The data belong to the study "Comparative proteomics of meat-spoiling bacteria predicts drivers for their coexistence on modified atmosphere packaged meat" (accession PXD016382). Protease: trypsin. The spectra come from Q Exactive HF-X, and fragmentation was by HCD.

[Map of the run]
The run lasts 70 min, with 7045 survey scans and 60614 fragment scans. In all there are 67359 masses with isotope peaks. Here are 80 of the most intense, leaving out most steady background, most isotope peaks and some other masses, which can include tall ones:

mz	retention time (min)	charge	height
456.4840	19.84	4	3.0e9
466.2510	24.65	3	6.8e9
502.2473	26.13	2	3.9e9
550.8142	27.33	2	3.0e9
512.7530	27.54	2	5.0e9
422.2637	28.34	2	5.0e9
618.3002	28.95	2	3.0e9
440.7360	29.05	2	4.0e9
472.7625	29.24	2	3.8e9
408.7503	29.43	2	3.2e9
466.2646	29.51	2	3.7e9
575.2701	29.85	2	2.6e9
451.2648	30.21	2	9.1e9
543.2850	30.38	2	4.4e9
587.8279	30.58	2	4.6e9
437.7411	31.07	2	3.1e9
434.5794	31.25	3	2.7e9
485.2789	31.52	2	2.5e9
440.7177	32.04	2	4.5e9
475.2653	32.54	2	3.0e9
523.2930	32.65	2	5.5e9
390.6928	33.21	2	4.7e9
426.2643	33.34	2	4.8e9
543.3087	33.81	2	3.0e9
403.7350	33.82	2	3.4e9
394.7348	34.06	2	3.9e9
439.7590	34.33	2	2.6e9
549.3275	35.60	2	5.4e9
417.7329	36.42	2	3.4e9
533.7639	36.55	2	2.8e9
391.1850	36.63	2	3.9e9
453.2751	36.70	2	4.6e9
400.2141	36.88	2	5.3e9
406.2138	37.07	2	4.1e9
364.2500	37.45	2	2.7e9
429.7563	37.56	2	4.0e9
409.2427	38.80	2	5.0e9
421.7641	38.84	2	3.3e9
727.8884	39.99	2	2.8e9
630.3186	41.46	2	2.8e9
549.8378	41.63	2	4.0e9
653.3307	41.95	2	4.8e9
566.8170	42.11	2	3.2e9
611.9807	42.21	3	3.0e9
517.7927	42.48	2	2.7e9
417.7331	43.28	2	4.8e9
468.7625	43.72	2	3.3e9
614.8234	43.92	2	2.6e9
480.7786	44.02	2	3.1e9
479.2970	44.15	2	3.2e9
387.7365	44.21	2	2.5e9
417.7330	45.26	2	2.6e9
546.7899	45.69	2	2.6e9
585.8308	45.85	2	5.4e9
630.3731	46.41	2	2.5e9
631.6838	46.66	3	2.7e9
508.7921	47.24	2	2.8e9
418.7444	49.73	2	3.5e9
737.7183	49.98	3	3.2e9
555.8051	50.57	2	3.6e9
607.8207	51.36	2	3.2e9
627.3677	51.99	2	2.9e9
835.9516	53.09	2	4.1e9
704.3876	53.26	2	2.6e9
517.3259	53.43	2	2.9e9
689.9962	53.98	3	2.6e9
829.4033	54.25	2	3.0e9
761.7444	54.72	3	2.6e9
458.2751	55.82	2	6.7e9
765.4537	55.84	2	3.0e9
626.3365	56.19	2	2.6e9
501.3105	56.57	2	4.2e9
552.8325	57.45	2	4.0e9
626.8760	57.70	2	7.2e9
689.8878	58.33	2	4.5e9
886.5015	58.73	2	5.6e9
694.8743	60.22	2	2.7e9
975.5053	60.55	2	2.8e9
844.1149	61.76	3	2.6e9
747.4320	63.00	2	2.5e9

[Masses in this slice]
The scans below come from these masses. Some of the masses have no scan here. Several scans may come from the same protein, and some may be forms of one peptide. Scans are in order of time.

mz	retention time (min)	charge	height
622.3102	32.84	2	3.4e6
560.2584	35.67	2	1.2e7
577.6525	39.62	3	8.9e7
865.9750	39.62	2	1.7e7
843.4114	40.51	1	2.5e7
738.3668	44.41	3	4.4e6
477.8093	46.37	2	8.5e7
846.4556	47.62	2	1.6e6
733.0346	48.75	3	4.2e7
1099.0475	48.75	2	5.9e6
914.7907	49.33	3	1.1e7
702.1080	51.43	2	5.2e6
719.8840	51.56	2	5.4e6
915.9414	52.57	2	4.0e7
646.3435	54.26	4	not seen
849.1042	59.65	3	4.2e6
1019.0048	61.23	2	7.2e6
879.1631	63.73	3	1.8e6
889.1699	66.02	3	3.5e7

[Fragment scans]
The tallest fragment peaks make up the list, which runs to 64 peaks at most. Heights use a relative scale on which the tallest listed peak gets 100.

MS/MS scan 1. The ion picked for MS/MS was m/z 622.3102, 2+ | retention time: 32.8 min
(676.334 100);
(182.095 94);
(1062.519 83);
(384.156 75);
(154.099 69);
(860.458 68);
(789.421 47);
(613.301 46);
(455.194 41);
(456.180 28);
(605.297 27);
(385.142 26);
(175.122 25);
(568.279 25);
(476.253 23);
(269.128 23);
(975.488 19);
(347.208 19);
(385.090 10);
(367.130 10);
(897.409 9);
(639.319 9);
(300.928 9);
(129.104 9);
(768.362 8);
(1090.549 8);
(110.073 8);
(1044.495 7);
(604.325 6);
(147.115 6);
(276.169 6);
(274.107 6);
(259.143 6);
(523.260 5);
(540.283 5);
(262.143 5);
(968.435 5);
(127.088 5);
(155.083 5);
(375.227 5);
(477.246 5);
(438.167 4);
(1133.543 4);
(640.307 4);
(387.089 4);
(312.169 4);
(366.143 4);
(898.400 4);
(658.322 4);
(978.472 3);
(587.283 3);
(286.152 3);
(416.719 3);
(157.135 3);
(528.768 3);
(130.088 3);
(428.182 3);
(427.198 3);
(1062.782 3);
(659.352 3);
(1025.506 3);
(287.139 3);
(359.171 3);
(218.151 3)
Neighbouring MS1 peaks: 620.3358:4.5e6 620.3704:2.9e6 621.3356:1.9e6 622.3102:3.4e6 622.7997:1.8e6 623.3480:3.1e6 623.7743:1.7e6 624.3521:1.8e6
Leading candidate: unassigned

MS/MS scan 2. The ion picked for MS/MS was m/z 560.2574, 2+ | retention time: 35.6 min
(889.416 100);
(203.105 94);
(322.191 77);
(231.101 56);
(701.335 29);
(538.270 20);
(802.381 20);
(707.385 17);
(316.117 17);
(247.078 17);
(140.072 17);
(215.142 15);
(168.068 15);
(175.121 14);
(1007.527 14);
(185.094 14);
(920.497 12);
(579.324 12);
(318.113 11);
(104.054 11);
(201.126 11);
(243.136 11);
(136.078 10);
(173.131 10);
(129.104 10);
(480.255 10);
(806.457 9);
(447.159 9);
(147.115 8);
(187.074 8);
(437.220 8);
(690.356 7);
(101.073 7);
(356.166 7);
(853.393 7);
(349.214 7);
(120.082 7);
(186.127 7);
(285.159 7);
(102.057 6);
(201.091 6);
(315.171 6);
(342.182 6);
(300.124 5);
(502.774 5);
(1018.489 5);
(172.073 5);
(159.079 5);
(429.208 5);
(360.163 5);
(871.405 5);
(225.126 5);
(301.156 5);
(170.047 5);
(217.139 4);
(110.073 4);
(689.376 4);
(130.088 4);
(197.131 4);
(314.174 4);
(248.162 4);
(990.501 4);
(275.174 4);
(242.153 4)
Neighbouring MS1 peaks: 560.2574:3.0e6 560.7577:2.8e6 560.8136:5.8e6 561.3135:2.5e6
Leading candidate: TESTYTDFR 99%
From: CCA-adding enzyme (cca, A0ABM9V190)
Interpreted peaks:
(889.416 100) (y7);
(203.105 94) (a2);
(322.191 77) (y2);
(231.101 56) (b2);
(701.335 29) (y5);
(538.270 20) (y4);
(802.381 20) (y6);
(707.385 17) (?);
(316.117 17) (?);
(247.078 17) (?);
(140.072 17) (?);
(215.142 15) (?);
(168.068 15) (?);
(175.121 14) (y1);
(1007.527 14) (?);
(185.094 14) (?);
(920.497 12) (?);
(579.324 12) (?);
(318.113 11) (?);
(104.054 11) (?);
(201.126 11) (?);
(243.136 11) (?);
(136.078 10) (immonium Y);
(173.131 10) (?);
(129.104 10) (?);
(480.255 10) (?);
(806.457 9) (?);
(447.159 9) (?);
(147.115 8) (?);
(187.074 8) (?);
(437.220 8) (y3);
(690.356 7) (?);
(101.073 7) (?);
(356.166 7) (?);
(853.393 7) (?);
(349.214 7) (?);
(120.082 7) (immonium F);
(186.127 7) (?);
(285.159 7) (?);
(102.057 6) (immonium E);
(201.091 6) (?);
(315.171 6) (?);
(342.182 6) (?);
(300.124 5) (b3-H2O);
(502.774 5) (?);
(1018.489 5) (?);
(172.073 5) (?);
(159.079 5) (?);
(429.208 5) (?);
(360.163 5) (?);
(871.405 5) (y7-H2O);
(225.126 5) (?);
(301.156 5) (?);
(170.047 5) (?);
(217.139 4) (?);
(110.073 4) (?);
(689.376 4) (?);
(130.088 4) (?);
(197.131 4) (?);
(314.174 4) (?);
(248.162 4) (?);
(990.501 4) (?);
(275.174 4) (?);
(242.153 4) (?)

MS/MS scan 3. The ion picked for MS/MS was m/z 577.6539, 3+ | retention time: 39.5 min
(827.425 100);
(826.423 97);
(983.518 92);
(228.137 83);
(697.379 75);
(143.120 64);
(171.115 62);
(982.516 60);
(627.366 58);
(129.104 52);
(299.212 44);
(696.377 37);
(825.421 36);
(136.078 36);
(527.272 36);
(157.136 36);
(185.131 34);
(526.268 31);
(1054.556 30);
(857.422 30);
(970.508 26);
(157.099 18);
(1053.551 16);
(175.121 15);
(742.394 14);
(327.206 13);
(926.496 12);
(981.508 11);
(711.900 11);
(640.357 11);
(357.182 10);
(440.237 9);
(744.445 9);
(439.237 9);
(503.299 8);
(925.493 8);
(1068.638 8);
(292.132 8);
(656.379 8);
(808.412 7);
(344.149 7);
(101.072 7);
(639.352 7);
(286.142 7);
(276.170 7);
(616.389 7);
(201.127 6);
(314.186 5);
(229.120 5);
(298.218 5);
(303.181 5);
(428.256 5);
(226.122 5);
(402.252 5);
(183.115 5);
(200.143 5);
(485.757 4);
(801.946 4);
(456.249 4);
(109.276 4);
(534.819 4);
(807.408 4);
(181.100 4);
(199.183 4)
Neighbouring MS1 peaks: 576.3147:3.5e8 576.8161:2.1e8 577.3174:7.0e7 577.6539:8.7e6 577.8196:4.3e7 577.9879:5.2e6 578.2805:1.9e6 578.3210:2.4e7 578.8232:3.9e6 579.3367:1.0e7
Leading candidate: GAYQDKPQVQITNLR 90%
From: HD domain-containing protein (KIJ12_02500, A0A9Q3SX97)
Interpreted peaks:
(827.425 100) (?);
(826.423 97) (?);
(983.518 92) (?);
(228.137 83) (?);
(697.379 75) (?);
(143.120 64) (?);
(171.115 62) (?);
(982.516 60) (?);
(627.366 58) (?);
(129.104 52) (?);
(299.212 44) (?);
(696.377 37) (?);
(825.421 36) (?);
(136.078 36) (immonium Y);
(527.272 36) (?);
(157.136 36) (?);
(185.131 34) (?);
(526.268 31) (?);
(1054.556 30) (?);
(857.422 30) (?);
(970.508 26) (?);
(157.099 18) (?);
(1053.551 16) (?);
(175.121 15) (y1);
(742.394 14) (?);
(327.206 13) (?);
(926.496 12) (?);
(981.508 11) (?);
(711.900 11) (y12-NH3^2);
(640.357 11) (?);
(357.182 10) (?);
(440.237 9) (?);
(744.445 9) (y6);
(439.237 9) (?);
(503.299 8) (y4);
(925.493 8) (?);
(1068.638 8) (y9);
(292.132 8) (b3);
(656.379 8) (y11^2);
(808.412 7) (?);
(344.149 7) (?);
(101.072 7) (a2);
(639.352 7) (?);
(286.142 7) (?);
(276.170 7) (?);
(616.389 7) (y5);
(201.127 6) (?);
(314.186 5) (?);
(229.120 5) (?);
(298.218 5) (?);
(303.181 5) (?);
(428.256 5) (?);
(226.122 5) (?);
(402.252 5) (y3);
(183.115 5) (?);
(200.143 5) (?);
(485.757 4) (?);
(801.946 4) (y13^2);
(456.249 4) (?);
(109.276 4) (?);
(534.819 4) (y9^2);
(807.408 4) (?);
(181.100 4) (?);
(199.183 4) (?)
Probably mixed in: VAGVEGISYTR (2+, m/z 576.31): b2 171.115, b3 228.137, y2 276.170, b4 327.206, y3 439.237, b5 456.249, y4 526.268, y5 639.352, y6 696.377, y7 825.421, y9 981.508

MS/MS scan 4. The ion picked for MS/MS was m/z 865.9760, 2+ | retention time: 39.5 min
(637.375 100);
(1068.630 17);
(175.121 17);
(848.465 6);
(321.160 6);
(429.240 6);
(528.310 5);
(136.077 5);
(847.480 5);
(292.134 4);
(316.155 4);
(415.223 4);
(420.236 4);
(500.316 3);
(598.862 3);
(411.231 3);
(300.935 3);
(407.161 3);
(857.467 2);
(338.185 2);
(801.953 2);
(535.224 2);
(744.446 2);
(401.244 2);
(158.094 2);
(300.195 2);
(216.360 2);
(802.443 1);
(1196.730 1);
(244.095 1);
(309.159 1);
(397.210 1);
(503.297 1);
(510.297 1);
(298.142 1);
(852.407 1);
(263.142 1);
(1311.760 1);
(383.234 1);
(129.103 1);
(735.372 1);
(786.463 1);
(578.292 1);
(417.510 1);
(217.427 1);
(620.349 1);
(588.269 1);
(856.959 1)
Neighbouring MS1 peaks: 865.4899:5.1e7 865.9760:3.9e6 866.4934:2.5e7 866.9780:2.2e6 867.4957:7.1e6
Same neutral mass as scan 3, in a different charge state and at about the same time. Recurring here: scan 3's b3, y1, y4, y6, y9 and y13^2.
Leading candidate: GAYQDKPQVQITNLR 99%
From: HD domain-containing protein (KIJ12_02500, A0A9Q3SX97)
Interpreted peaks:
(637.375 100) (?);
(1068.630 17) (y9);
(175.121 17) (y1);
(848.465 6) (?);
(321.160 6) (?);
(429.240 6) (?);
(528.310 5) (?);
(136.077 5) (immonium Y);
(847.480 5) (?);
(292.134 4) (b3);
(316.155 4) (?);
(415.223 4) (?);
(420.236 4) (?);
(500.316 3) (?);
(598.862 3) (y10^2);
(411.231 3) (?);
(300.935 3) (?);
(407.161 3) (internal YQD);
(857.467 2) (p-NH3^2);
(338.185 2) (?);
(801.953 2) (y13^2);
(535.224 2) (b5);
(744.446 2) (y6);
(401.244 2) (?);
(158.094 2) (y1-NH3);
(300.195 2) (?);
(216.360 2) (?);
(802.443 1) (?);
(1196.730 1) (y10);
(244.095 1) (?);
(309.159 1) (?);
(397.210 1) (?);
(503.297 1) (y4);
(510.297 1) (?);
(298.142 1) (?);
(852.407 1) (?);
(263.142 1) (?);
(1311.760 1) (y11);
(383.234 1) (?);
(129.103 1) (?);
(735.372 1) (?);
(786.463 1) (?);
(578.292 1) (?);
(417.510 1) (?);
(217.427 1) (?);
(620.349 1) (?);
(588.269 1) (?);
(856.959 1) (p-H2O^2)

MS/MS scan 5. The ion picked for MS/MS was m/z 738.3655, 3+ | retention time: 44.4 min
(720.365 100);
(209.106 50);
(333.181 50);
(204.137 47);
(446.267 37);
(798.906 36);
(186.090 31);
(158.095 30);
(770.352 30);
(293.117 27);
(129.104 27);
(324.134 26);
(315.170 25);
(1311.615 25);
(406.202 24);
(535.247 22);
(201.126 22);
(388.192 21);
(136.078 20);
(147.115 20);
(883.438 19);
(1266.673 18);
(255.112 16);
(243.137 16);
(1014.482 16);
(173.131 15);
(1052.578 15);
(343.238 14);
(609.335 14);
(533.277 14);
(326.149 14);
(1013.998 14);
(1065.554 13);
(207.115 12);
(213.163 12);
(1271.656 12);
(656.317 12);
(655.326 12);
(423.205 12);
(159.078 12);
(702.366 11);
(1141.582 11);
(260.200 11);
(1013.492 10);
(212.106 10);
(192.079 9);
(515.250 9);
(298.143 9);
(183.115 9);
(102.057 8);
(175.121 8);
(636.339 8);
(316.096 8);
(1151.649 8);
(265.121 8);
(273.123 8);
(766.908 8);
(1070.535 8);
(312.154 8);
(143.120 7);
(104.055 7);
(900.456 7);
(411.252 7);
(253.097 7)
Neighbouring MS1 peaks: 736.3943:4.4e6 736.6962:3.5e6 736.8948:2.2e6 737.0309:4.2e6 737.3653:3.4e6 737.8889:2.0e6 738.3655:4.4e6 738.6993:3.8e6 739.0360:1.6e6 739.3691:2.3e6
Leading candidate: LSETGEPNNPTDFM(+15.99)IHAPVK 90%
From: HD domain-containing protein (KIJ12_02500, A0A9Q3SX97)
Interpreted peaks:
(720.365 100) (?);
(209.106 50) (?);
(333.181 50) (?);
(204.137 47) (?);
(446.267 37) (?);
(798.906 36) (y14^2);
(186.090 31) (?);
(158.095 30) (?);
(770.352 30) (?);
(293.117 27) (?);
(129.104 27) (y1-H2O);
(324.134 26) (?);
(315.170 25) (?);
(1311.615 25) (?);
(406.202 24) (?);
(535.247 22) (?);
(201.126 22) (b2);
(388.192 21) (?);
(136.078 20) (?);
(147.115 20) (y1);
(883.438 19) (?);
(1266.673 18) (?);
(255.112 16) (?);
(243.137 16) (?);
(1014.482 16) (?);
(173.131 15) (a2);
(1052.578 15) (?);
(343.238 14) (y3);
(609.335 14) (?);
(533.277 14) (?);
(326.149 14) (?);
(1013.998 14) (?);
(1065.554 13) (?);
(207.115 12) (?);
(213.163 12) (?);
(1271.656 12) (y11);
(656.317 12) (?);
(655.326 12) (?);
(423.205 12) (?);
(159.078 12) (?);
(702.366 11) (?);
(1141.582 11) (?);
(260.200 11) (?);
(1013.492 10) (?);
(212.106 10) (?);
(192.079 9) (?);
(515.250 9) (?);
(298.143 9) (?);
(183.115 9) (b2-H2O);
(102.057 8) (immonium E);
(175.121 8) (?);
(636.339 8) (y11^2);
(316.096 8) (?);
(1151.649 8) (?);
(265.121 8) (?);
(273.123 8) (?);
(766.908 8) (y14-CH4SO^2);
(1070.535 8) (?);
(312.154 8) (?);
(143.120 7) (?);
(104.055 7) (immonium M);
(900.456 7) (?);
(411.252 7) (?);
(253.097 7) (?)
Probably mixed in: AHDVTDAASYAILK (2+, m/z 737.89): b2 209.106, y2 260.200, b3 324.134, b4 423.205, y10 1052.578, y11 1151.649, y12 1266.673

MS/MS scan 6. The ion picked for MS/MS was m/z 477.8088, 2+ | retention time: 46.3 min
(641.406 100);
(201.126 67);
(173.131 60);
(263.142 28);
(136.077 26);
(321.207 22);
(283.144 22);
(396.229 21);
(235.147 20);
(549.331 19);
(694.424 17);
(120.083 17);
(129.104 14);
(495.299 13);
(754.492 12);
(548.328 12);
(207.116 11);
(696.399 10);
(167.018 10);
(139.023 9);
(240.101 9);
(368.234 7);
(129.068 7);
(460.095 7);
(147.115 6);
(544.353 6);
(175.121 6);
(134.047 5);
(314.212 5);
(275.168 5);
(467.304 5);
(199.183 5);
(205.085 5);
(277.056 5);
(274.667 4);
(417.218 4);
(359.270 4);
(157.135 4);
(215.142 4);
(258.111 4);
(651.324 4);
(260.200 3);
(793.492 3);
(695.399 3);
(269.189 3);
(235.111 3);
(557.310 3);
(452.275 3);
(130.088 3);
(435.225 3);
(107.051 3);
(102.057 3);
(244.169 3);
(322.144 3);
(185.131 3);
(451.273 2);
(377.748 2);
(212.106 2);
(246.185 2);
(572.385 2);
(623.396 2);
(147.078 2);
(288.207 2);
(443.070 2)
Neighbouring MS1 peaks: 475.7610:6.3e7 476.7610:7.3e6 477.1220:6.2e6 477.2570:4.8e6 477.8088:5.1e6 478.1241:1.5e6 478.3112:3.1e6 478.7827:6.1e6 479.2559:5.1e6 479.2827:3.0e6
Leading candidate: SLIPGQIVK 99%
From: HD domain-containing protein (KIJ12_02500, A0A9Q3SX97)
Interpreted peaks:
(641.406 100) (y6);
(201.126 67) (b2);
(173.131 60) (a2);
(263.142 28) (?);
(136.077 26) (?);
(321.207 22) (y6^2);
(283.144 22) (internal PGQ);
(396.229 21) (internal IPGQ);
(235.147 20) (?);
(549.331 19) (?);
(694.424 17) (?);
(120.083 17) (?);
(129.104 14) (y1-H2O);
(495.299 13) (internal PGQIV);
(754.492 12) (y7);
(548.328 12) (?);
(207.116 11) (?);
(696.399 10) (?);
(167.018 10) (?);
(139.023 9) (?);
(240.101 9) (?);
(368.234 7) (?);
(129.068 7) (?);
(460.095 7) (?);
(147.115 6) (y1);
(544.353 6) (y5);
(175.121 6) (?);
(134.047 5) (?);
(314.212 5) (b3);
(275.168 5) (?);
(467.304 5) (?);
(199.183 5) (?);
(205.085 5) (?);
(277.056 5) (?);
(274.667 4) (?);
(417.218 4) (?);
(359.270 4) (y3);
(157.135 4) (?);
(215.142 4) (?);
(258.111 4) (?);
(651.324 4) (?);
(260.200 3) (?);
(793.492 3) (?);
(695.399 3) (?);
(269.189 3) (?);
(235.111 3) (?);
(557.310 3) (?);
(452.275 3) (?);
(130.088 3) (y1-NH3);
(435.225 3) (?);
(107.051 3) (?);
(102.057 3) (?);
(244.169 3) (y4^2);
(322.144 3) (?);
(185.131 3) (?);
(451.273 2) (?);
(377.748 2) (y7^2);
(212.106 2) (?);
(246.185 2) (y2);
(572.385 2) (?);
(623.396 2) (?);
(147.078 2) (?);
(288.207 2) (?);
(443.070 2) (?)

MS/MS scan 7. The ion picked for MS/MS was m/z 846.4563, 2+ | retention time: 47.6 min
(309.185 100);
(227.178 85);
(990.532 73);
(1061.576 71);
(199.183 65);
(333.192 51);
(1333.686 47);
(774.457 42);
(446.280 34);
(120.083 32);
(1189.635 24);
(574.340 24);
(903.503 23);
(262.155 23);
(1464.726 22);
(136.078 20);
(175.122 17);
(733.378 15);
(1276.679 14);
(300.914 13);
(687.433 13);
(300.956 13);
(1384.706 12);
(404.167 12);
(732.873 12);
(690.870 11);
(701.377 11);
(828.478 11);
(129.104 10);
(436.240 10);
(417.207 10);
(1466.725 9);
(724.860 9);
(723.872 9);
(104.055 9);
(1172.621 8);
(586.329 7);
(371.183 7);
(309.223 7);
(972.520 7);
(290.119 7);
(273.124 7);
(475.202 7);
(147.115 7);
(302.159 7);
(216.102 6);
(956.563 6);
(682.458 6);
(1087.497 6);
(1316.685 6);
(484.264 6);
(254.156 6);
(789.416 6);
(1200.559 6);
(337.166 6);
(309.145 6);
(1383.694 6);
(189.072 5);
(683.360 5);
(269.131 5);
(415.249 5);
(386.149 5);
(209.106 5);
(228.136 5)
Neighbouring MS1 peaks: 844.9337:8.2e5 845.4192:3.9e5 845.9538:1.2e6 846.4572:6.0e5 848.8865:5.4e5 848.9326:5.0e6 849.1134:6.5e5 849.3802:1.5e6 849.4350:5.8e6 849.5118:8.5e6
Leading candidate: ILMGSQASESLQIASR picked at isotope +1 99%
From: CCA-adding enzyme (cca, A0ABM9V190)
Interpreted peaks:
(309.185 100) (?);
(227.178 85) (b2);
(990.532 73) (y9);
(1061.576 71) (y10);
(199.183 65) (a2);
(333.192 51) (y3);
(1333.686 47) (y13);
(774.457 42) (y7);
(446.280 34) (y4);
(120.083 32) (?);
(1189.635 24) (y11);
(574.340 24) (y5);
(903.503 23) (y8);
(262.155 23) (y2);
(1464.726 22) (y14);
(136.078 20) (?);
(175.122 17) (y1);
(733.378 15) (y14^2 iso1);
(1276.679 14) (y12);
(300.914 13) (?);
(687.433 13) (y6);
(300.956 13) (?);
(1384.706 12) (?);
(404.167 12) (internal MGSQ);
(732.873 12) (y14^2);
(690.870 11) (?);
(701.377 11) (b7);
(828.478 11) (?);
(129.104 10) (?);
(436.240 10) (?);
(417.207 10) (internal SESL);
(1466.725 9) (?);
(724.860 9) (?);
(723.872 9) (y14-H2O^2);
(104.055 9) (immonium M);
(1172.621 8) (y11-NH3);
(586.329 7) (?);
(371.183 7) (?);
(309.223 7) (?);
(972.520 7) (y9-H2O);
(290.119 7) (?);
(273.124 7) (internal GSQ);
(475.202 7) (?);
(147.115 7) (?);
(302.159 7) (internal LMG);
(216.102 6) (internal SQ);
(956.563 6) (?);
(682.458 6) (?);
(1087.497 6) (?);
(1316.685 6) (?);
(484.264 6) (b5-H2O);
(254.156 6) (?);
(789.416 6) (y15^2);
(1200.559 6) (?);
(337.166 6) (?);
(309.145 6) (?);
(1383.694 6) (?);
(189.072 5) (internal MG);
(683.360 5) (b7-H2O);
(269.131 5) (?);
(415.249 5) (b4);
(386.149 5) (?);
(209.106 5) (?);
(228.136 5) (?)

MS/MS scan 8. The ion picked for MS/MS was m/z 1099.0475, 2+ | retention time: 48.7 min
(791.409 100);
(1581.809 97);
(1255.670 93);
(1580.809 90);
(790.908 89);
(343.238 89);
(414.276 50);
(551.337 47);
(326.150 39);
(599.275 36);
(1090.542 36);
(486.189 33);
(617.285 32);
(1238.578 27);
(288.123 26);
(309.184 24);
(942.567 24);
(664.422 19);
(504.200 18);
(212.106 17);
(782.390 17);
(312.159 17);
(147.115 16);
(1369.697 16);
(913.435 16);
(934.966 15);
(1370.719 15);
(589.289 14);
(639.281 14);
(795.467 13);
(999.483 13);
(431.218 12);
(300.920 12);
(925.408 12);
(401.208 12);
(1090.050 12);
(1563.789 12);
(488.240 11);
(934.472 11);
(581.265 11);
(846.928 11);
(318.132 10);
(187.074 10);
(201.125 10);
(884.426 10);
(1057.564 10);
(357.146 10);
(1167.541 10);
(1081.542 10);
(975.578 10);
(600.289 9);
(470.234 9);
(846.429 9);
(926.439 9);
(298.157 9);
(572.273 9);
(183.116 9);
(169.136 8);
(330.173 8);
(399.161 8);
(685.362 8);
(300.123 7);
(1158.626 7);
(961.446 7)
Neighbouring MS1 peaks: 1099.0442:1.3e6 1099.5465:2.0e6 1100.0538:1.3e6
Compared with scan 5, this peptide measures about 15.99 Da lighter. Recurring here: that scan's b2, y1 and y3. Shifted by that mass, divided by the ion's charge: scan 5's y11 to 1255.670, y14^2 to 790.908.
Leading candidate: LSETGEPNNPTDFMIHAPVK 99%
From: HD domain-containing protein (KIJ12_02500, A0A9Q3SX97)
Interpreted peaks:
(791.409 100) (y14^2 iso1);
(1581.809 97) (y14 iso1);
(1255.670 93) (y11);
(1580.809 90) (y14);
(790.908 89) (y14^2);
(343.238 89) (y3);
(414.276 50) (y4);
(551.337 47) (y5);
(326.150 39) (internal PNN);
(599.275 36) (b6-H2O);
(1090.542 36) (p-NH3^2);
(486.189 33) (?);
(617.285 32) (b6);
(1238.578 27) (?);
(288.123 26) (internal ETG);
(309.184 24) (?);
(942.567 24) (?);
(664.422 19) (y6);
(504.200 18) (?);
(212.106 17) (internal PN);
(782.390 17) (y14-NH3^2);
(312.159 17) (b3-H2O);
(147.115 16) (y1);
(1369.697 16) (?);
(913.435 16) (?);
(934.966 15) (y17^2 iso1);
(1370.719 15) (?);
(589.289 14) (a6);
(639.281 14) (internal PNNPTD);
(795.467 13) (y7);
(999.483 13) (?);
(431.218 12) (b4);
(300.920 12) (?);
(925.408 12) (b9-NH3);
(401.208 12) (?);
(1090.050 12) (p-H2O^2);
(1563.789 12) (y14-NH3);
(488.240 11) (b5);
(934.472 11) (y17^2);
(581.265 11) (?);
(846.928 11) (y15-H2O^2 iso1);
(318.132 10) (internal SET);
(187.074 10) (internal GE);
(201.125 10) (b2);
(884.426 10) (?);
(1057.564 10) (y9);
(357.146 10) (?);
(1167.541 10) (?);
(1081.542 10) (?);
(975.578 10) (?);
(600.289 9) (?);
(470.234 9) (b5-H2O);
(846.429 9) (y15-H2O^2);
(926.439 9) (?);
(298.157 9) (?);
(572.273 9) (?);
(183.116 9) (b2-H2O);
(169.136 8) (?);
(330.173 8) (b3);
(399.161 8) (?);
(685.362 8) (y12^2);
(300.123 7) (internal SET-H2O);
(1158.626 7) (?);
(961.446 7) (?)

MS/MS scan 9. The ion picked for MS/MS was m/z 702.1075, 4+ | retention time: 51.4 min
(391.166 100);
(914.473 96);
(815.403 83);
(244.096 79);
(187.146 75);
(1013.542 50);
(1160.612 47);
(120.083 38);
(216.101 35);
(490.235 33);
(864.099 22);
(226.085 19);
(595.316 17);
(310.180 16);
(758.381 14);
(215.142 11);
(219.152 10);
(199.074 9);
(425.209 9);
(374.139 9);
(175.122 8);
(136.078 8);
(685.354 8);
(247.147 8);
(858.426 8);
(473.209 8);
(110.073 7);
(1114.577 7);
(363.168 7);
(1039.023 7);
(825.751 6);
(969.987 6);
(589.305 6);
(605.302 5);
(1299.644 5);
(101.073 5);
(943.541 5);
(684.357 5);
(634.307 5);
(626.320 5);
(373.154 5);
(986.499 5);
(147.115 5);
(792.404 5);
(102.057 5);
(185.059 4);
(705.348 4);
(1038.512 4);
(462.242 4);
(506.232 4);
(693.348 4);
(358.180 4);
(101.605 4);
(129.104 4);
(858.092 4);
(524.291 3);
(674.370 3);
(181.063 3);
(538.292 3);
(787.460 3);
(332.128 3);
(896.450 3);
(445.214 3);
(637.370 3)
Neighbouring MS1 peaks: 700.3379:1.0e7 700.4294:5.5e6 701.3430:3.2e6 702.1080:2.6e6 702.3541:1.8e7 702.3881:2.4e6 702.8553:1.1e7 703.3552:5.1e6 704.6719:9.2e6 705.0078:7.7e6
Leading candidate: TIDTGIQHGTVMALDHGAGYEITTFR picked at isotope +1 90%
From: CCA-adding enzyme (cca, A0ABM9V190)
Interpreted peaks:
(391.166 100) (?);
(914.473 96) (?);
(815.403 83) (?);
(244.096 79) (?);
(187.146 75) (a2);
(1013.542 50) (?);
(1160.612 47) (?);
(120.083 38) (immonium F);
(216.101 35) (?);
(490.235 33) (?);
(864.099 22) (y24^3);
(226.085 19) (?);
(595.316 17) (?);
(310.180 16) (y5-H2O^2);
(758.381 14) (?);
(215.142 11) (b2);
(219.152 10) (?);
(199.074 9) (?);
(425.209 9) (b8-NH3^2);
(374.139 9) (?);
(175.122 8) (y1);
(136.078 8) (immonium Y);
(685.354 8) (?);
(247.147 8) (?);
(858.426 8) (?);
(473.209 8) (?);
(110.073 7) (immonium H);
(1114.577 7) (y10);
(363.168 7) (?);
(1039.023 7) (y19^2 iso1);
(825.751 6) (y23^3);
(969.987 6) (y18^2);
(589.305 6) (?);
(605.302 5) (?);
(1299.644 5) (?);
(101.073 5) (immonium Q);
(943.541 5) (?);
(684.357 5) (?);
(634.307 5) (?);
(626.320 5) (y11^2);
(373.154 5) (?);
(986.499 5) (y8);
(147.115 5) (?);
(792.404 5) (?);
(102.057 5) (immonium E);
(185.059 4) (?);
(705.348 4) (?);
(1038.512 4) (y19^2);
(462.242 4) (b9^2);
(506.232 4) (?);
(693.348 4) (?);
(358.180 4) (?);
(101.605 4) (?);
(129.104 4) (?);
(858.092 4) (?);
(524.291 3) (y4);
(674.370 3) (?);
(181.063 3) (?);
(538.292 3) (?);
(787.460 3) (?);
(332.128 3) (?);
(896.450 3) (?);
(445.214 3) (?);
(637.370 3) (y5)

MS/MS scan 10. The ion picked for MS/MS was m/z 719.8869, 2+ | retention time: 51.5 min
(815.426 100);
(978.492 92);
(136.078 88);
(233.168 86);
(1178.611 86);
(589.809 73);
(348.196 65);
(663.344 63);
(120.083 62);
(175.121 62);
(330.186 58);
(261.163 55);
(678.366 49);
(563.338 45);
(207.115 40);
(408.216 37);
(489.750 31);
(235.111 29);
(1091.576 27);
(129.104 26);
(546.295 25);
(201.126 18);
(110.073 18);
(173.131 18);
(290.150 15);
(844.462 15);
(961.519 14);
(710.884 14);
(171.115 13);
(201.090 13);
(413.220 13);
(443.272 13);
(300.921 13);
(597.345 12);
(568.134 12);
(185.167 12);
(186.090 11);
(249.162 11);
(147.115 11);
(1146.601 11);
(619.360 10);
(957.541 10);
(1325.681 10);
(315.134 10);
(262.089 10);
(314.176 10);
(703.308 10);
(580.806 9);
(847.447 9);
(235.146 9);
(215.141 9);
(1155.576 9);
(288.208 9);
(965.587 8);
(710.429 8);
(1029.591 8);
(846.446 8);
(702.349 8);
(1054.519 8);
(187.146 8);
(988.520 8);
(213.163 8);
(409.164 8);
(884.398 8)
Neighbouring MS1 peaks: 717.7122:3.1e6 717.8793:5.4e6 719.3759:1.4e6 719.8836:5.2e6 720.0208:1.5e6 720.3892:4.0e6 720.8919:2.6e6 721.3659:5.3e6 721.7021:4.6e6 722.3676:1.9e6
Leading candidate: IFSLYHDQFLR 99%
From: HD domain-containing protein (KIJ12_02500, A0A9Q3SX97)
Interpreted peaks:
(815.426 100) (y6);
(978.492 92) (y7);
(136.078 88) (immonium Y);
(233.168 86) (a2);
(1178.611 86) (y9);
(589.809 73) (y9^2);
(348.196 65) (b3);
(663.344 63) (y10^2);
(120.083 62) (immonium F);
(175.121 62) (y1);
(330.186 58) (b3-H2O);
(261.163 55) (b2);
(678.366 49) (y5);
(563.338 45) (y4);
(207.115 40) (?);
(408.216 37) (y6^2);
(489.750 31) (y7^2);
(235.111 29) (?);
(1091.576 27) (y8);
(129.104 26) (?);
(546.295 25) (y8^2);
(201.126 18) (internal SL);
(110.073 18) (immonium H);
(173.131 18) (internal SL-CO);
(290.150 15) (?);
(844.462 15) (?);
(961.519 14) (?);
(710.884 14) (p-H2O^2);
(171.115 13) (?);
(201.090 13) (?);
(413.220 13) (?);
(443.272 13) (b4-H2O);
(300.921 13) (?);
(597.345 12) (?);
(568.134 12) (?);
(185.167 12) (?);
(186.090 11) (?);
(249.162 11) (?);
(147.115 11) (?);
(1146.601 11) (?);
(619.360 10) (?);
(957.541 10) (?);
(1325.681 10) (y10);
(315.134 10) (?);
(262.089 10) (?);
(314.176 10) (?);
(703.308 10) (?);
(580.806 9) (y9-H2O^2);
(847.447 9) (?);
(235.146 9) (?);
(215.141 9) (?);
(1155.576 9) (?);
(288.208 9) (y2);
(965.587 8) (?);
(710.429 8) (?);
(1029.591 8) (?);
(846.446 8) (?);
(702.349 8) (?);
(1054.519 8) (?);
(187.146 8) (?);
(988.520 8) (?);
(213.163 8) (?);
(409.164 8) (?);
(884.398 8) (?)
Probably mixed in: YAGQEVSFEGTDYLALHEK (3+, m/z 719.69): y1 147.115, b2 235.111, y3 413.220, y5 597.345, y6 710.429, y8 988.520, y10 1146.601

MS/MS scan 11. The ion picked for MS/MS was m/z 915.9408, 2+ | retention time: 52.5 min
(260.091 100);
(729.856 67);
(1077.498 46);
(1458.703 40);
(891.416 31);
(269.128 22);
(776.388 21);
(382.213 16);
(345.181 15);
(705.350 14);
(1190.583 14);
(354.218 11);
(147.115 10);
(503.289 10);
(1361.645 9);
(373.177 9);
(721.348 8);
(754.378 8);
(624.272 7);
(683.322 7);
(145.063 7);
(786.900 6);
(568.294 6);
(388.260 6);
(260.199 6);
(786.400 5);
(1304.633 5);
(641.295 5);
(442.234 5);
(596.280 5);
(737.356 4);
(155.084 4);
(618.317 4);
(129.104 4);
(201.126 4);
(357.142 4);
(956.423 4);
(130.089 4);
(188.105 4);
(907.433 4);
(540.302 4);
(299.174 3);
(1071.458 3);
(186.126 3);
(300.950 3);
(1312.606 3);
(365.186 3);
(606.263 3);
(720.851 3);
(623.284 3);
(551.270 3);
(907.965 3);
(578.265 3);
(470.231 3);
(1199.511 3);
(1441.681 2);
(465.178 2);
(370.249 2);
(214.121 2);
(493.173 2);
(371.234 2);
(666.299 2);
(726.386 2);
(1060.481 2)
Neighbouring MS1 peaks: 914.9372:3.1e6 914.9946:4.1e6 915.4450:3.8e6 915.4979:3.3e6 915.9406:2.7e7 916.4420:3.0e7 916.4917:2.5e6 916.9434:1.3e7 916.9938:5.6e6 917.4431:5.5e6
Leading candidate: SGDLPGNLWDASDDQIK 99%
From: HD domain-containing protein (KIJ12_02500, A0A9Q3SX97)
Interpreted peaks:
(260.091 100) (b3);
(729.856 67) (y13^2);
(1077.498 46) (y9);
(1458.703 40) (y13);
(891.416 31) (y8);
(269.128 22) (internal PGN);
(776.388 21) (y7);
(382.213 16) (internal LPGN);
(345.181 15) (a4);
(705.350 14) (y6);
(1190.583 14) (y10);
(354.218 11) (?);
(147.115 10) (y1);
(503.289 10) (y4);
(1361.645 9) (y12);
(373.177 9) (b4);
(721.348 8) (y13-NH3^2);
(754.378 8) (b8);
(624.272 7) (b7-NH3);
(683.322 7) (internal PGNLWD);
(145.063 7) (b2);
(786.900 6) (y14^2 iso1);
(568.294 6) (internal PGNLW);
(388.260 6) (y3);
(260.199 6) (y2);
(786.400 5) (y14^2);
(1304.633 5) (y11);
(641.295 5) (b7);
(442.234 5) (a5);
(596.280 5) (?);
(737.356 4) (b8-NH3);
(155.084 4) (internal PG);
(618.317 4) (y5);
(129.104 4) (y1-H2O);
(201.126 4) (?);
(357.142 4) (?);
(956.423 4) (?);
(130.089 4) (y1-NH3);
(188.105 4) (?);
(907.433 4) (p-NH3^2);
(540.302 4) (?);
(299.174 3) (?);
(1071.458 3) (?);
(186.126 3) (?);
(300.950 3) (?);
(1312.606 3) (?);
(365.186 3) (?);
(606.263 3) (?);
(720.851 3) (y13-H2O^2);
(623.284 3) (b7-H2O);
(551.270 3) (?);
(907.965 3) (?);
(578.265 3) (?);
(470.231 3) (b5);
(1199.511 3) (?);
(1441.681 2) (y13-NH3);
(465.178 2) (?);
(370.249 2) (y3-H2O);
(214.121 2) (?);
(493.173 2) (?);
(371.234 2) (y3-NH3);
(666.299 2) (?);
(726.386 2) (a8);
(1060.481 2) (y9-NH3)

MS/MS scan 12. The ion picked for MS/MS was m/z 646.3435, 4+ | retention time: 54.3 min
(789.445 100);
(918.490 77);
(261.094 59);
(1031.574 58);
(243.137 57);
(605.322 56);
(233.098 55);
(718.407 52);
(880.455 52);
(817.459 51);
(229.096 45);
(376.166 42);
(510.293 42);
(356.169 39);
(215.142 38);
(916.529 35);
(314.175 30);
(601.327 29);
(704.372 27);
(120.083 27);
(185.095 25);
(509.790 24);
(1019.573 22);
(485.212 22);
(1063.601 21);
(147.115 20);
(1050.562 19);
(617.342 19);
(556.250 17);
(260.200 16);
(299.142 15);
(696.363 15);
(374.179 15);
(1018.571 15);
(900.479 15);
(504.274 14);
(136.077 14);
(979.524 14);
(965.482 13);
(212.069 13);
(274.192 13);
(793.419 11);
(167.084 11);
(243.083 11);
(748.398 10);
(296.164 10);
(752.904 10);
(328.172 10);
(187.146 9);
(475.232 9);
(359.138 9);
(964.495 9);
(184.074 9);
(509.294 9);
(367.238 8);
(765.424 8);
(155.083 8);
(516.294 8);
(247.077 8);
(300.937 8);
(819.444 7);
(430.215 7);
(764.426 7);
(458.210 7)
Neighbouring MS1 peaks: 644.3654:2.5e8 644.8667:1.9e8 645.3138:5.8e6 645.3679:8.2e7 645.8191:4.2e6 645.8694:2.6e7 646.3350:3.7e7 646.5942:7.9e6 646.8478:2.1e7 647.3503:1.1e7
Leading candidate: DMLLNKPIHDVDIATSAFPEEVK 90%
From: CCA-adding enzyme (cca, A0ABM9V190)
Interpreted peaks:
(789.445 100) (?);
(918.490 77) (?);
(261.094 59) (?);
(1031.574 58) (?);
(243.137 57) (?);
(605.322 56) (?);
(233.098 55) (?);
(718.407 52) (?);
(880.455 52) (?);
(817.459 51) (?);
(229.096 45) (?);
(376.166 42) (?);
(510.293 42) (?);
(356.169 39) (?);
(215.142 38) (?);
(916.529 35) (?);
(314.175 30) (?);
(601.327 29) (y5);
(704.372 27) (?);
(120.083 27) (immonium F);
(185.095 25) (?);
(509.790 24) (?);
(1019.573 22) (?);
(485.212 22) (?);
(1063.601 21) (?);
(147.115 20) (y1);
(1050.562 19) (?);
(617.342 19) (?);
(556.250 17) (?);
(260.200 16) (?);
(299.142 15) (?);
(696.363 15) (b12^2);
(374.179 15) (?);
(1018.571 15) (?);
(900.479 15) (?);
(504.274 14) (y4);
(136.077 14) (?);
(979.524 14) (?);
(965.482 13) (?);
(212.069 13) (?);
(274.192 13) (?);
(793.419 11) (?);
(167.084 11) (?);
(243.083 11) (?);
(748.398 10) (y6);
(296.164 10) (?);
(752.904 10) (b13^2);
(328.172 10) (?);
(187.146 9) (?);
(475.232 9) (?);
(359.138 9) (?);
(964.495 9) (?);
(184.074 9) (?);
(509.294 9) (?);
(367.238 8) (?);
(765.424 8) (?);
(155.083 8) (?);
(516.294 8) (?);
(247.077 8) (b2);
(300.937 8) (?);
(819.444 7) (?);
(430.215 7) (?);
(764.426 7) (?);
(458.210 7) (?)
Probably mixed in: EMLEALTDEIK (2+, m/z 646.33): y2 260.200, b2 261.094, b3 374.179, y5 605.322, y6 718.407, y7 789.445, y8 918.490, y9 1031.574

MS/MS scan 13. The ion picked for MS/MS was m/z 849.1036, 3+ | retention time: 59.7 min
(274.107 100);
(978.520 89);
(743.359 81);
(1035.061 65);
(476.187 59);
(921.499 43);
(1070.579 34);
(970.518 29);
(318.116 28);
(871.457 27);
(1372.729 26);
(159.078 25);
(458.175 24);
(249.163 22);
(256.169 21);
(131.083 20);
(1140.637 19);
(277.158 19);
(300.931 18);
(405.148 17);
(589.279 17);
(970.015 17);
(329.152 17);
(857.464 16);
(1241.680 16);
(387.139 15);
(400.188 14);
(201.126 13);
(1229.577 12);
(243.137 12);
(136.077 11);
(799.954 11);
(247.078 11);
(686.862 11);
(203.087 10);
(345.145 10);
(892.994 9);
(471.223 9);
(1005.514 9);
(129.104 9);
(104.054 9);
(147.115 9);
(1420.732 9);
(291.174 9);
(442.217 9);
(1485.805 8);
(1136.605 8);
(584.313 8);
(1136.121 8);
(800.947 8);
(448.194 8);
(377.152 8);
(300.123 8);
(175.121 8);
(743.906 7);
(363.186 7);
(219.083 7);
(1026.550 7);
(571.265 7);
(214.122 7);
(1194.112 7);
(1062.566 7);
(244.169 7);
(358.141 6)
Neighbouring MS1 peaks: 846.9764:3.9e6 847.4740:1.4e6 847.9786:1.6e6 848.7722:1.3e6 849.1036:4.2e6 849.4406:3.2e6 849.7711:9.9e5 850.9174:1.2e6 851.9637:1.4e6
Leading candidate: SADMAINGADLIMTGLVKPGPEMGR picked at isotope +1 99%
From: CCA-adding enzyme (cca, A0ABM9V190)
Interpreted peaks:
(274.107 100) (b3);
(978.520 89) (y19^2);
(743.359 81) (y7);
(1035.061 65) (y20^2);
(476.187 59) (b5);
(921.499 43) (y18^2);
(1070.579 34) (y21^2);
(970.518 29) (y9);
(318.116 28) (internal ADM);
(871.457 27) (y8);
(1372.729 26) (y13);
(159.078 25) (b2);
(458.175 24) (b5-H2O);
(249.163 22) (?);
(256.169 21) (?);
(131.083 20) (a2);
(1140.637 19) (y11);
(277.158 19) (?);
(300.931 18) (?);
(405.148 17) (b4);
(589.279 17) (y5);
(970.015 17) (?);
(329.152 17) (?);
(857.464 16) (y16^2);
(1241.680 16) (y12);
(387.139 15) (b4-H2O);
(400.188 14) (?);
(201.126 13) (?);
(1229.577 12) (?);
(243.137 12) (?);
(136.077 11) (?);
(799.954 11) (y15^2);
(247.078 11) (internal DM);
(686.862 11) (y13^2);
(203.087 10) (internal MA);
(345.145 10) (?);
(892.994 9) (y17^2);
(471.223 9) (?);
(1005.514 9) (?);
(129.104 9) (?);
(104.054 9) (immonium M);
(147.115 9) (?);
(1420.732 9) (?);
(291.174 9) (?);
(442.217 9) (?);
(1485.805 8) (y14);
(1136.605 8) (?);
(584.313 8) (?);
(1136.121 8) (?);
(800.947 8) (?);
(448.194 8) (a5);
(377.152 8) (a4);
(300.123 8) (?);
(175.121 8) (y1);
(743.906 7) (?);
(363.186 7) (y3);
(219.083 7) (internal DM-CO);
(1026.550 7) (y20-NH3^2);
(571.265 7) (b6-H2O);
(214.122 7) (?);
(1194.112 7) (?);
(1062.566 7) (?);
(244.169 7) (?);
(358.141 6) (internal NGAD)

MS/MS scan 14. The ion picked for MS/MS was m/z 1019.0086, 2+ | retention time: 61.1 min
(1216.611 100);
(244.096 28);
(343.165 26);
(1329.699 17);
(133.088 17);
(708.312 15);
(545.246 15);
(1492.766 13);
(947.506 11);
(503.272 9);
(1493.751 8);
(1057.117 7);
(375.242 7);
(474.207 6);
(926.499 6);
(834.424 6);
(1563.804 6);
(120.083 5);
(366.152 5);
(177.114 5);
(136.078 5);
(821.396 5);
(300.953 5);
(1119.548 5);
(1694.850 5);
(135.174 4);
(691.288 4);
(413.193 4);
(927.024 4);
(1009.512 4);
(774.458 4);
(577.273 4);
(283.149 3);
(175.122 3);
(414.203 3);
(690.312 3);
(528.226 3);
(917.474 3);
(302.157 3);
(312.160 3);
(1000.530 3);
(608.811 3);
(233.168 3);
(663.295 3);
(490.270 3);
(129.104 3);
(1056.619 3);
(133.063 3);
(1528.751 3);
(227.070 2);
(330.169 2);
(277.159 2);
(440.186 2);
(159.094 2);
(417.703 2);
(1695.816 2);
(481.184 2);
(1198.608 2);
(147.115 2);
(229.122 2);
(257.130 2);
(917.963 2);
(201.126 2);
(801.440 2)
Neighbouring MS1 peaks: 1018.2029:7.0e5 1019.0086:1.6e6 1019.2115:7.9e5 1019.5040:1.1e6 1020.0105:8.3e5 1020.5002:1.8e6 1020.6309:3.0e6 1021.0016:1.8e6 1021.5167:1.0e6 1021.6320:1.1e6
Leading candidate: DQVMAYLPGDIGTWDLSR 99%
From: CCA-adding enzyme (cca, A0ABM9V190)
Interpreted peaks:
(1216.611 100) (y11);
(244.096 28) (b2);
(343.165 26) (b3);
(1329.699 17) (y12);
(133.088 17) (?);
(708.312 15) (b6);
(545.246 15) (b5);
(1492.766 13) (y13);
(947.506 11) (y8);
(503.272 9) (?);
(1493.751 8) (?);
(1057.117 7) (?);
(375.242 7) (y3);
(474.207 6) (b4);
(926.499 6) (?);
(834.424 6) (y7);
(1563.804 6) (y14);
(120.083 5) (?);
(366.152 5) (internal MAY);
(177.114 5) (?);
(136.078 5) (immonium Y);
(821.396 5) (b7);
(300.953 5) (?);
(1119.548 5) (y10);
(1694.850 5) (y15);
(135.174 4) (?);
(691.288 4) (b6-NH3);
(413.193 4) (?);
(927.024 4) (?);
(1009.512 4) (?);
(774.458 4) (?);
(577.273 4) (?);
(283.149 3) (?);
(175.122 3) (y1);
(414.203 3) (?);
(690.312 3) (?);
(528.226 3) (b5-NH3);
(917.474 3) (?);
(302.157 3) (internal VMA);
(312.160 3) (?);
(1000.530 3) (?);
(608.811 3) (y11^2);
(233.168 3) (?);
(663.295 3) (?);
(490.270 3) (y4);
(129.104 3) (?);
(1056.619 3) (?);
(133.063 3) (?);
(1528.751 3) (?);
(227.070 2) (b2-NH3);
(330.169 2) (?);
(277.159 2) (internal YL);
(440.186 2) (?);
(159.094 2) (immonium W);
(417.703 2) (?);
(1695.816 2) (?);
(481.184 2) (?);
(1198.608 2) (y11-H2O);
(147.115 2) (?);
(229.122 2) (internal DI);
(257.130 2) (?);
(917.963 2) (?);
(201.126 2) (internal LS);
(801.440 2) (?)

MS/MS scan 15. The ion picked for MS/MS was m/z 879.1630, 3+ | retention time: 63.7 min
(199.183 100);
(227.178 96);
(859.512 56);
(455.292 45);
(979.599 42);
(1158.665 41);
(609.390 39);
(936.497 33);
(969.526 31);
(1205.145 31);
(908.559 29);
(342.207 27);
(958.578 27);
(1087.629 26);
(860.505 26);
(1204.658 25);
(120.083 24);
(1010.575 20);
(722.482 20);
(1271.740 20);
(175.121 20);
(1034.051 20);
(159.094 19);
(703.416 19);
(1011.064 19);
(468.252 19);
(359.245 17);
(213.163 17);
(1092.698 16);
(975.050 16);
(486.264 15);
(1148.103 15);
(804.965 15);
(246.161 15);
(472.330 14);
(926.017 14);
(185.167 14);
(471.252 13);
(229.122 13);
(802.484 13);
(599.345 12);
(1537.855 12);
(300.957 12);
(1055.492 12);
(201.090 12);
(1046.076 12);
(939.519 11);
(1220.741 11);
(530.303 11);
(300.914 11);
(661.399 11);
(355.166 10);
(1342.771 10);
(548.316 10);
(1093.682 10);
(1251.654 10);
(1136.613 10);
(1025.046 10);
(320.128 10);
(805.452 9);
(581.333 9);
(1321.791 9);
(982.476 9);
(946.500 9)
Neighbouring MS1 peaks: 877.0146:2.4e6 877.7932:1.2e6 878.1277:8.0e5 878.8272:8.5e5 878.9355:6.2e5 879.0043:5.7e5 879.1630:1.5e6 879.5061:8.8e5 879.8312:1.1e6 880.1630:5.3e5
Leading candidate: IILDLESNQAN(+0.98)TTQIAWIHLLAR picked at isotope +1 80% or IILDLESN(+0.98)QANTTQIAWIHLLAR picked at isotope +1 10%
From: CCA-adding enzyme (cca, A0ABM9V190)
Interpreted peaks for the first candidate:
(199.183 100) (a2);
(227.178 96) (b2);
(859.512 56) (?);
(455.292 45) (b4);
(979.599 42) (y8);
(1158.665 41) (?);
(609.390 39) (y5);
(936.497 33) (?);
(969.526 31) (y17^2);
(1205.145 31) (?);
(908.559 29) (y7);
(342.207 27) (internal ILD);
(958.578 27) (?);
(1087.629 26) (?);
(860.505 26) (?);
(1204.658 25) (y21^2);
(120.083 24) (?);
(1010.575 20) (?);
(722.482 20) (y6);
(1271.740 20) (?);
(175.121 20) (y1);
(1034.051 20) (y18^2);
(159.094 19) (immonium W);
(703.416 19) (y12-NH3^2);
(1011.064 19) (?);
(468.252 19) (?);
(359.245 17) (y3);
(213.163 17) (?);
(1092.698 16) (?);
(975.050 16) (?);
(486.264 15) (?);
(1148.103 15) (y20^2);
(804.965 15) (?);
(246.161 15) (y2);
(472.330 14) (y4);
(926.017 14) (y16^2);
(185.167 14) (?);
(471.252 13) (internal LDLE);
(229.122 13) (internal LD);
(802.484 13) (?);
(599.345 12) (?);
(1537.855 12) (?);
(300.957 12) (?);
(1055.492 12) (?);
(201.090 12) (?);
(1046.076 12) (?);
(939.519 11) (?);
(1220.741 11) (y10);
(530.303 11) (?);
(300.914 11) (?);
(661.399 11) (y11^2);
(355.166 10) (?);
(1342.771 10) (?);
(548.316 10) (?);
(1093.682 10) (?);
(1251.654 10) (?);
(1136.613 10) (?);
(1025.046 10) (y18-H2O^2);
(320.128 10) (?);
(805.452 9) (?);
(581.333 9) (?);
(1321.791 9) (y11);
(982.476 9) (?);
(946.500 9) (?)

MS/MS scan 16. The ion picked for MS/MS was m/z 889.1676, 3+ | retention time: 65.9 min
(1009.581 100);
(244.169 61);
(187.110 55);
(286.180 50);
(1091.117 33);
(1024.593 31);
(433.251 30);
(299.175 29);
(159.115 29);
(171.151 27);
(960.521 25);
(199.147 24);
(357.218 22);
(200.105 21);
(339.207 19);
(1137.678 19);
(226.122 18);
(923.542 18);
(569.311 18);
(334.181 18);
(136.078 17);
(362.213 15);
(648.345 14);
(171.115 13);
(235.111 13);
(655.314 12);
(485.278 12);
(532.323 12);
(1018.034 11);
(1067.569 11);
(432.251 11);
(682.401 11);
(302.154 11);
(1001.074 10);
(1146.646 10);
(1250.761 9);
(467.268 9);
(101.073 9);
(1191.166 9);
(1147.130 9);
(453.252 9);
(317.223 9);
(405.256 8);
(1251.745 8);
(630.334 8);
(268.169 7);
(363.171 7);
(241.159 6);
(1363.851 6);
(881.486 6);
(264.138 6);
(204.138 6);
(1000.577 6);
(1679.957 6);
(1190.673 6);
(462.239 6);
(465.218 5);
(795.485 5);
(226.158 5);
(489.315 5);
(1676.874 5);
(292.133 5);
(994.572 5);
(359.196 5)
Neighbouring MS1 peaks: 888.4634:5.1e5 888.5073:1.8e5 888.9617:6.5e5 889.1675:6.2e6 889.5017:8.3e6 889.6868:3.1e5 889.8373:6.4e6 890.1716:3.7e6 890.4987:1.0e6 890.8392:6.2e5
Leading candidate: SVVAQYPQLNSDLLITGALLHDLGK 99%
From: HD domain-containing protein (KIJ12_02500, A0A9Q3SX97)
Interpreted peaks:
(1009.581 100) (y19^2);
(244.169 61) (?);
(187.110 55) (b2);
(286.180 50) (b3);
(1091.117 33) (y20^2);
(1024.593 31) (y10);
(433.251 30) (?);
(299.175 29) (internal VAQ);
(159.115 29) (y3^2);
(171.151 27) (internal VV-CO);
(960.521 25) (?);
(199.147 24) (internal VV);
(357.218 22) (b4);
(200.105 21) (internal AQ);
(339.207 19) (b4-H2O);
(1137.678 19) (y11);
(226.122 18) (internal PQ);
(923.542 18) (y9);
(569.311 18) (y5);
(334.181 18) (?);
(136.078 17) (immonium Y);
(362.213 15) (?);
(648.345 14) (b6);
(171.115 13) (internal VA);
(235.111 13) (?);
(655.314 12) (internal PQLNSD);
(485.278 12) (b5);
(532.323 12) (?);
(1018.034 11) (?);
(1067.569 11) (?);
(432.251 11) (y4);
(682.401 11) (y6);
(302.154 11) (?);
(1001.074 10) (y19-NH3^2);
(1146.646 10) (?);
(1250.761 9) (y12);
(467.268 9) (b5-H2O);
(101.073 9) (immonium Q);
(1191.166 9) (y22^2 iso1);
(1147.130 9) (?);
(453.252 9) (internal PQLN);
(317.223 9) (y3);
(405.256 8) (?);
(1251.745 8) (?);
(630.334 8) (b6-H2O);
(268.169 7) (b3-H2O);
(363.171 7) (internal AQY);
(241.159 6) (?);
(1363.851 6) (y13);
(881.486 6) (?);
(264.138 6) (internal QY-CO);
(204.138 6) (y2);
(1000.577 6) (y19-H2O^2);
(1679.957 6) (y16);
(1190.673 6) (y22^2);
(462.239 6) (internal VAQY);
(465.218 5) (?);
(795.485 5) (y7);
(226.158 5) (?);
(489.315 5) (?);
(1676.874 5) (?);
(292.133 5) (internal QY);
(994.572 5) (?);
(359.196 5) (?)

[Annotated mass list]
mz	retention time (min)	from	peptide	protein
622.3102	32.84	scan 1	not assigned	-
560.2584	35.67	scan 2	TESTYTDFR	cca
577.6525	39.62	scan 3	GAYQDKPQVQITNLR	HD domain-containing protein (A0A9Q3SX97)
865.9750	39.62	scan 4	GAYQDKPQVQITNLR	HD domain-containing protein (A0A9Q3SX97)
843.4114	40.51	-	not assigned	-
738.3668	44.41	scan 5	LSETGEPNNPTDFM(+15.99)IHAPVK	HD domain-containing protein (A0A9Q3SX97)
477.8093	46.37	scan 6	SLIPGQIVK	HD domain-containing protein (A0A9Q3SX97)
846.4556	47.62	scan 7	ILMGSQASESLQIASR picked at isotope +1	cca
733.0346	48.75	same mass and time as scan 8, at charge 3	LSETGEPNNPTDFMIHAPVK	HD domain-containing protein (A0A9Q3SX97)
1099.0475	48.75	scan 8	LSETGEPNNPTDFMIHAPVK	HD domain-containing protein (A0A9Q3SX97)
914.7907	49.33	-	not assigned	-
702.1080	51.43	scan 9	TIDTGIQHGTVMALDHGAGYEITTFR picked at isotope +1	cca
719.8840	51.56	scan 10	IFSLYHDQFLR	HD domain-containing protein (A0A9Q3SX97)
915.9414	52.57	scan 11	SGDLPGNLWDASDDQIK	HD domain-containing protein (A0A9Q3SX97)
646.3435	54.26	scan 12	DMLLNKPIHDVDIATSAFPEEVK	cca
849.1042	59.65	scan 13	SADMAINGADLIMTGLVKPGPEMGR picked at isotope +1	cca
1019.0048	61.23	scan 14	DQVMAYLPGDIGTWDLSR	cca
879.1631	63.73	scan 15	IILDLESNQAN(+0.98)TTQIAWIHLLAR picked at isotope +1 (uncertain)	cca
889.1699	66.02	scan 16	SVVAQYPQLNSDLLITGALLHDLGK	HD domain-containing protein (A0A9Q3SX97)

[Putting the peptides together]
- Scans 2, 7, 9, 12, 13, 14 and 15: 7 peptides of CCA-adding enzyme (cca, A0ABM9V190). These scans cover residues 36-58, 64-98, 207-263 and 345-369 of its 403 residues.
- Scans 3, 4, 5, 6, 8, 10, 11 and 16: 6 peptides of HD domain-containing protein (KIJ12_02500, A0A9Q3SX97). These scans cover residues 43-68, 74-108, 135-145 and 173-197 of its 314 residues.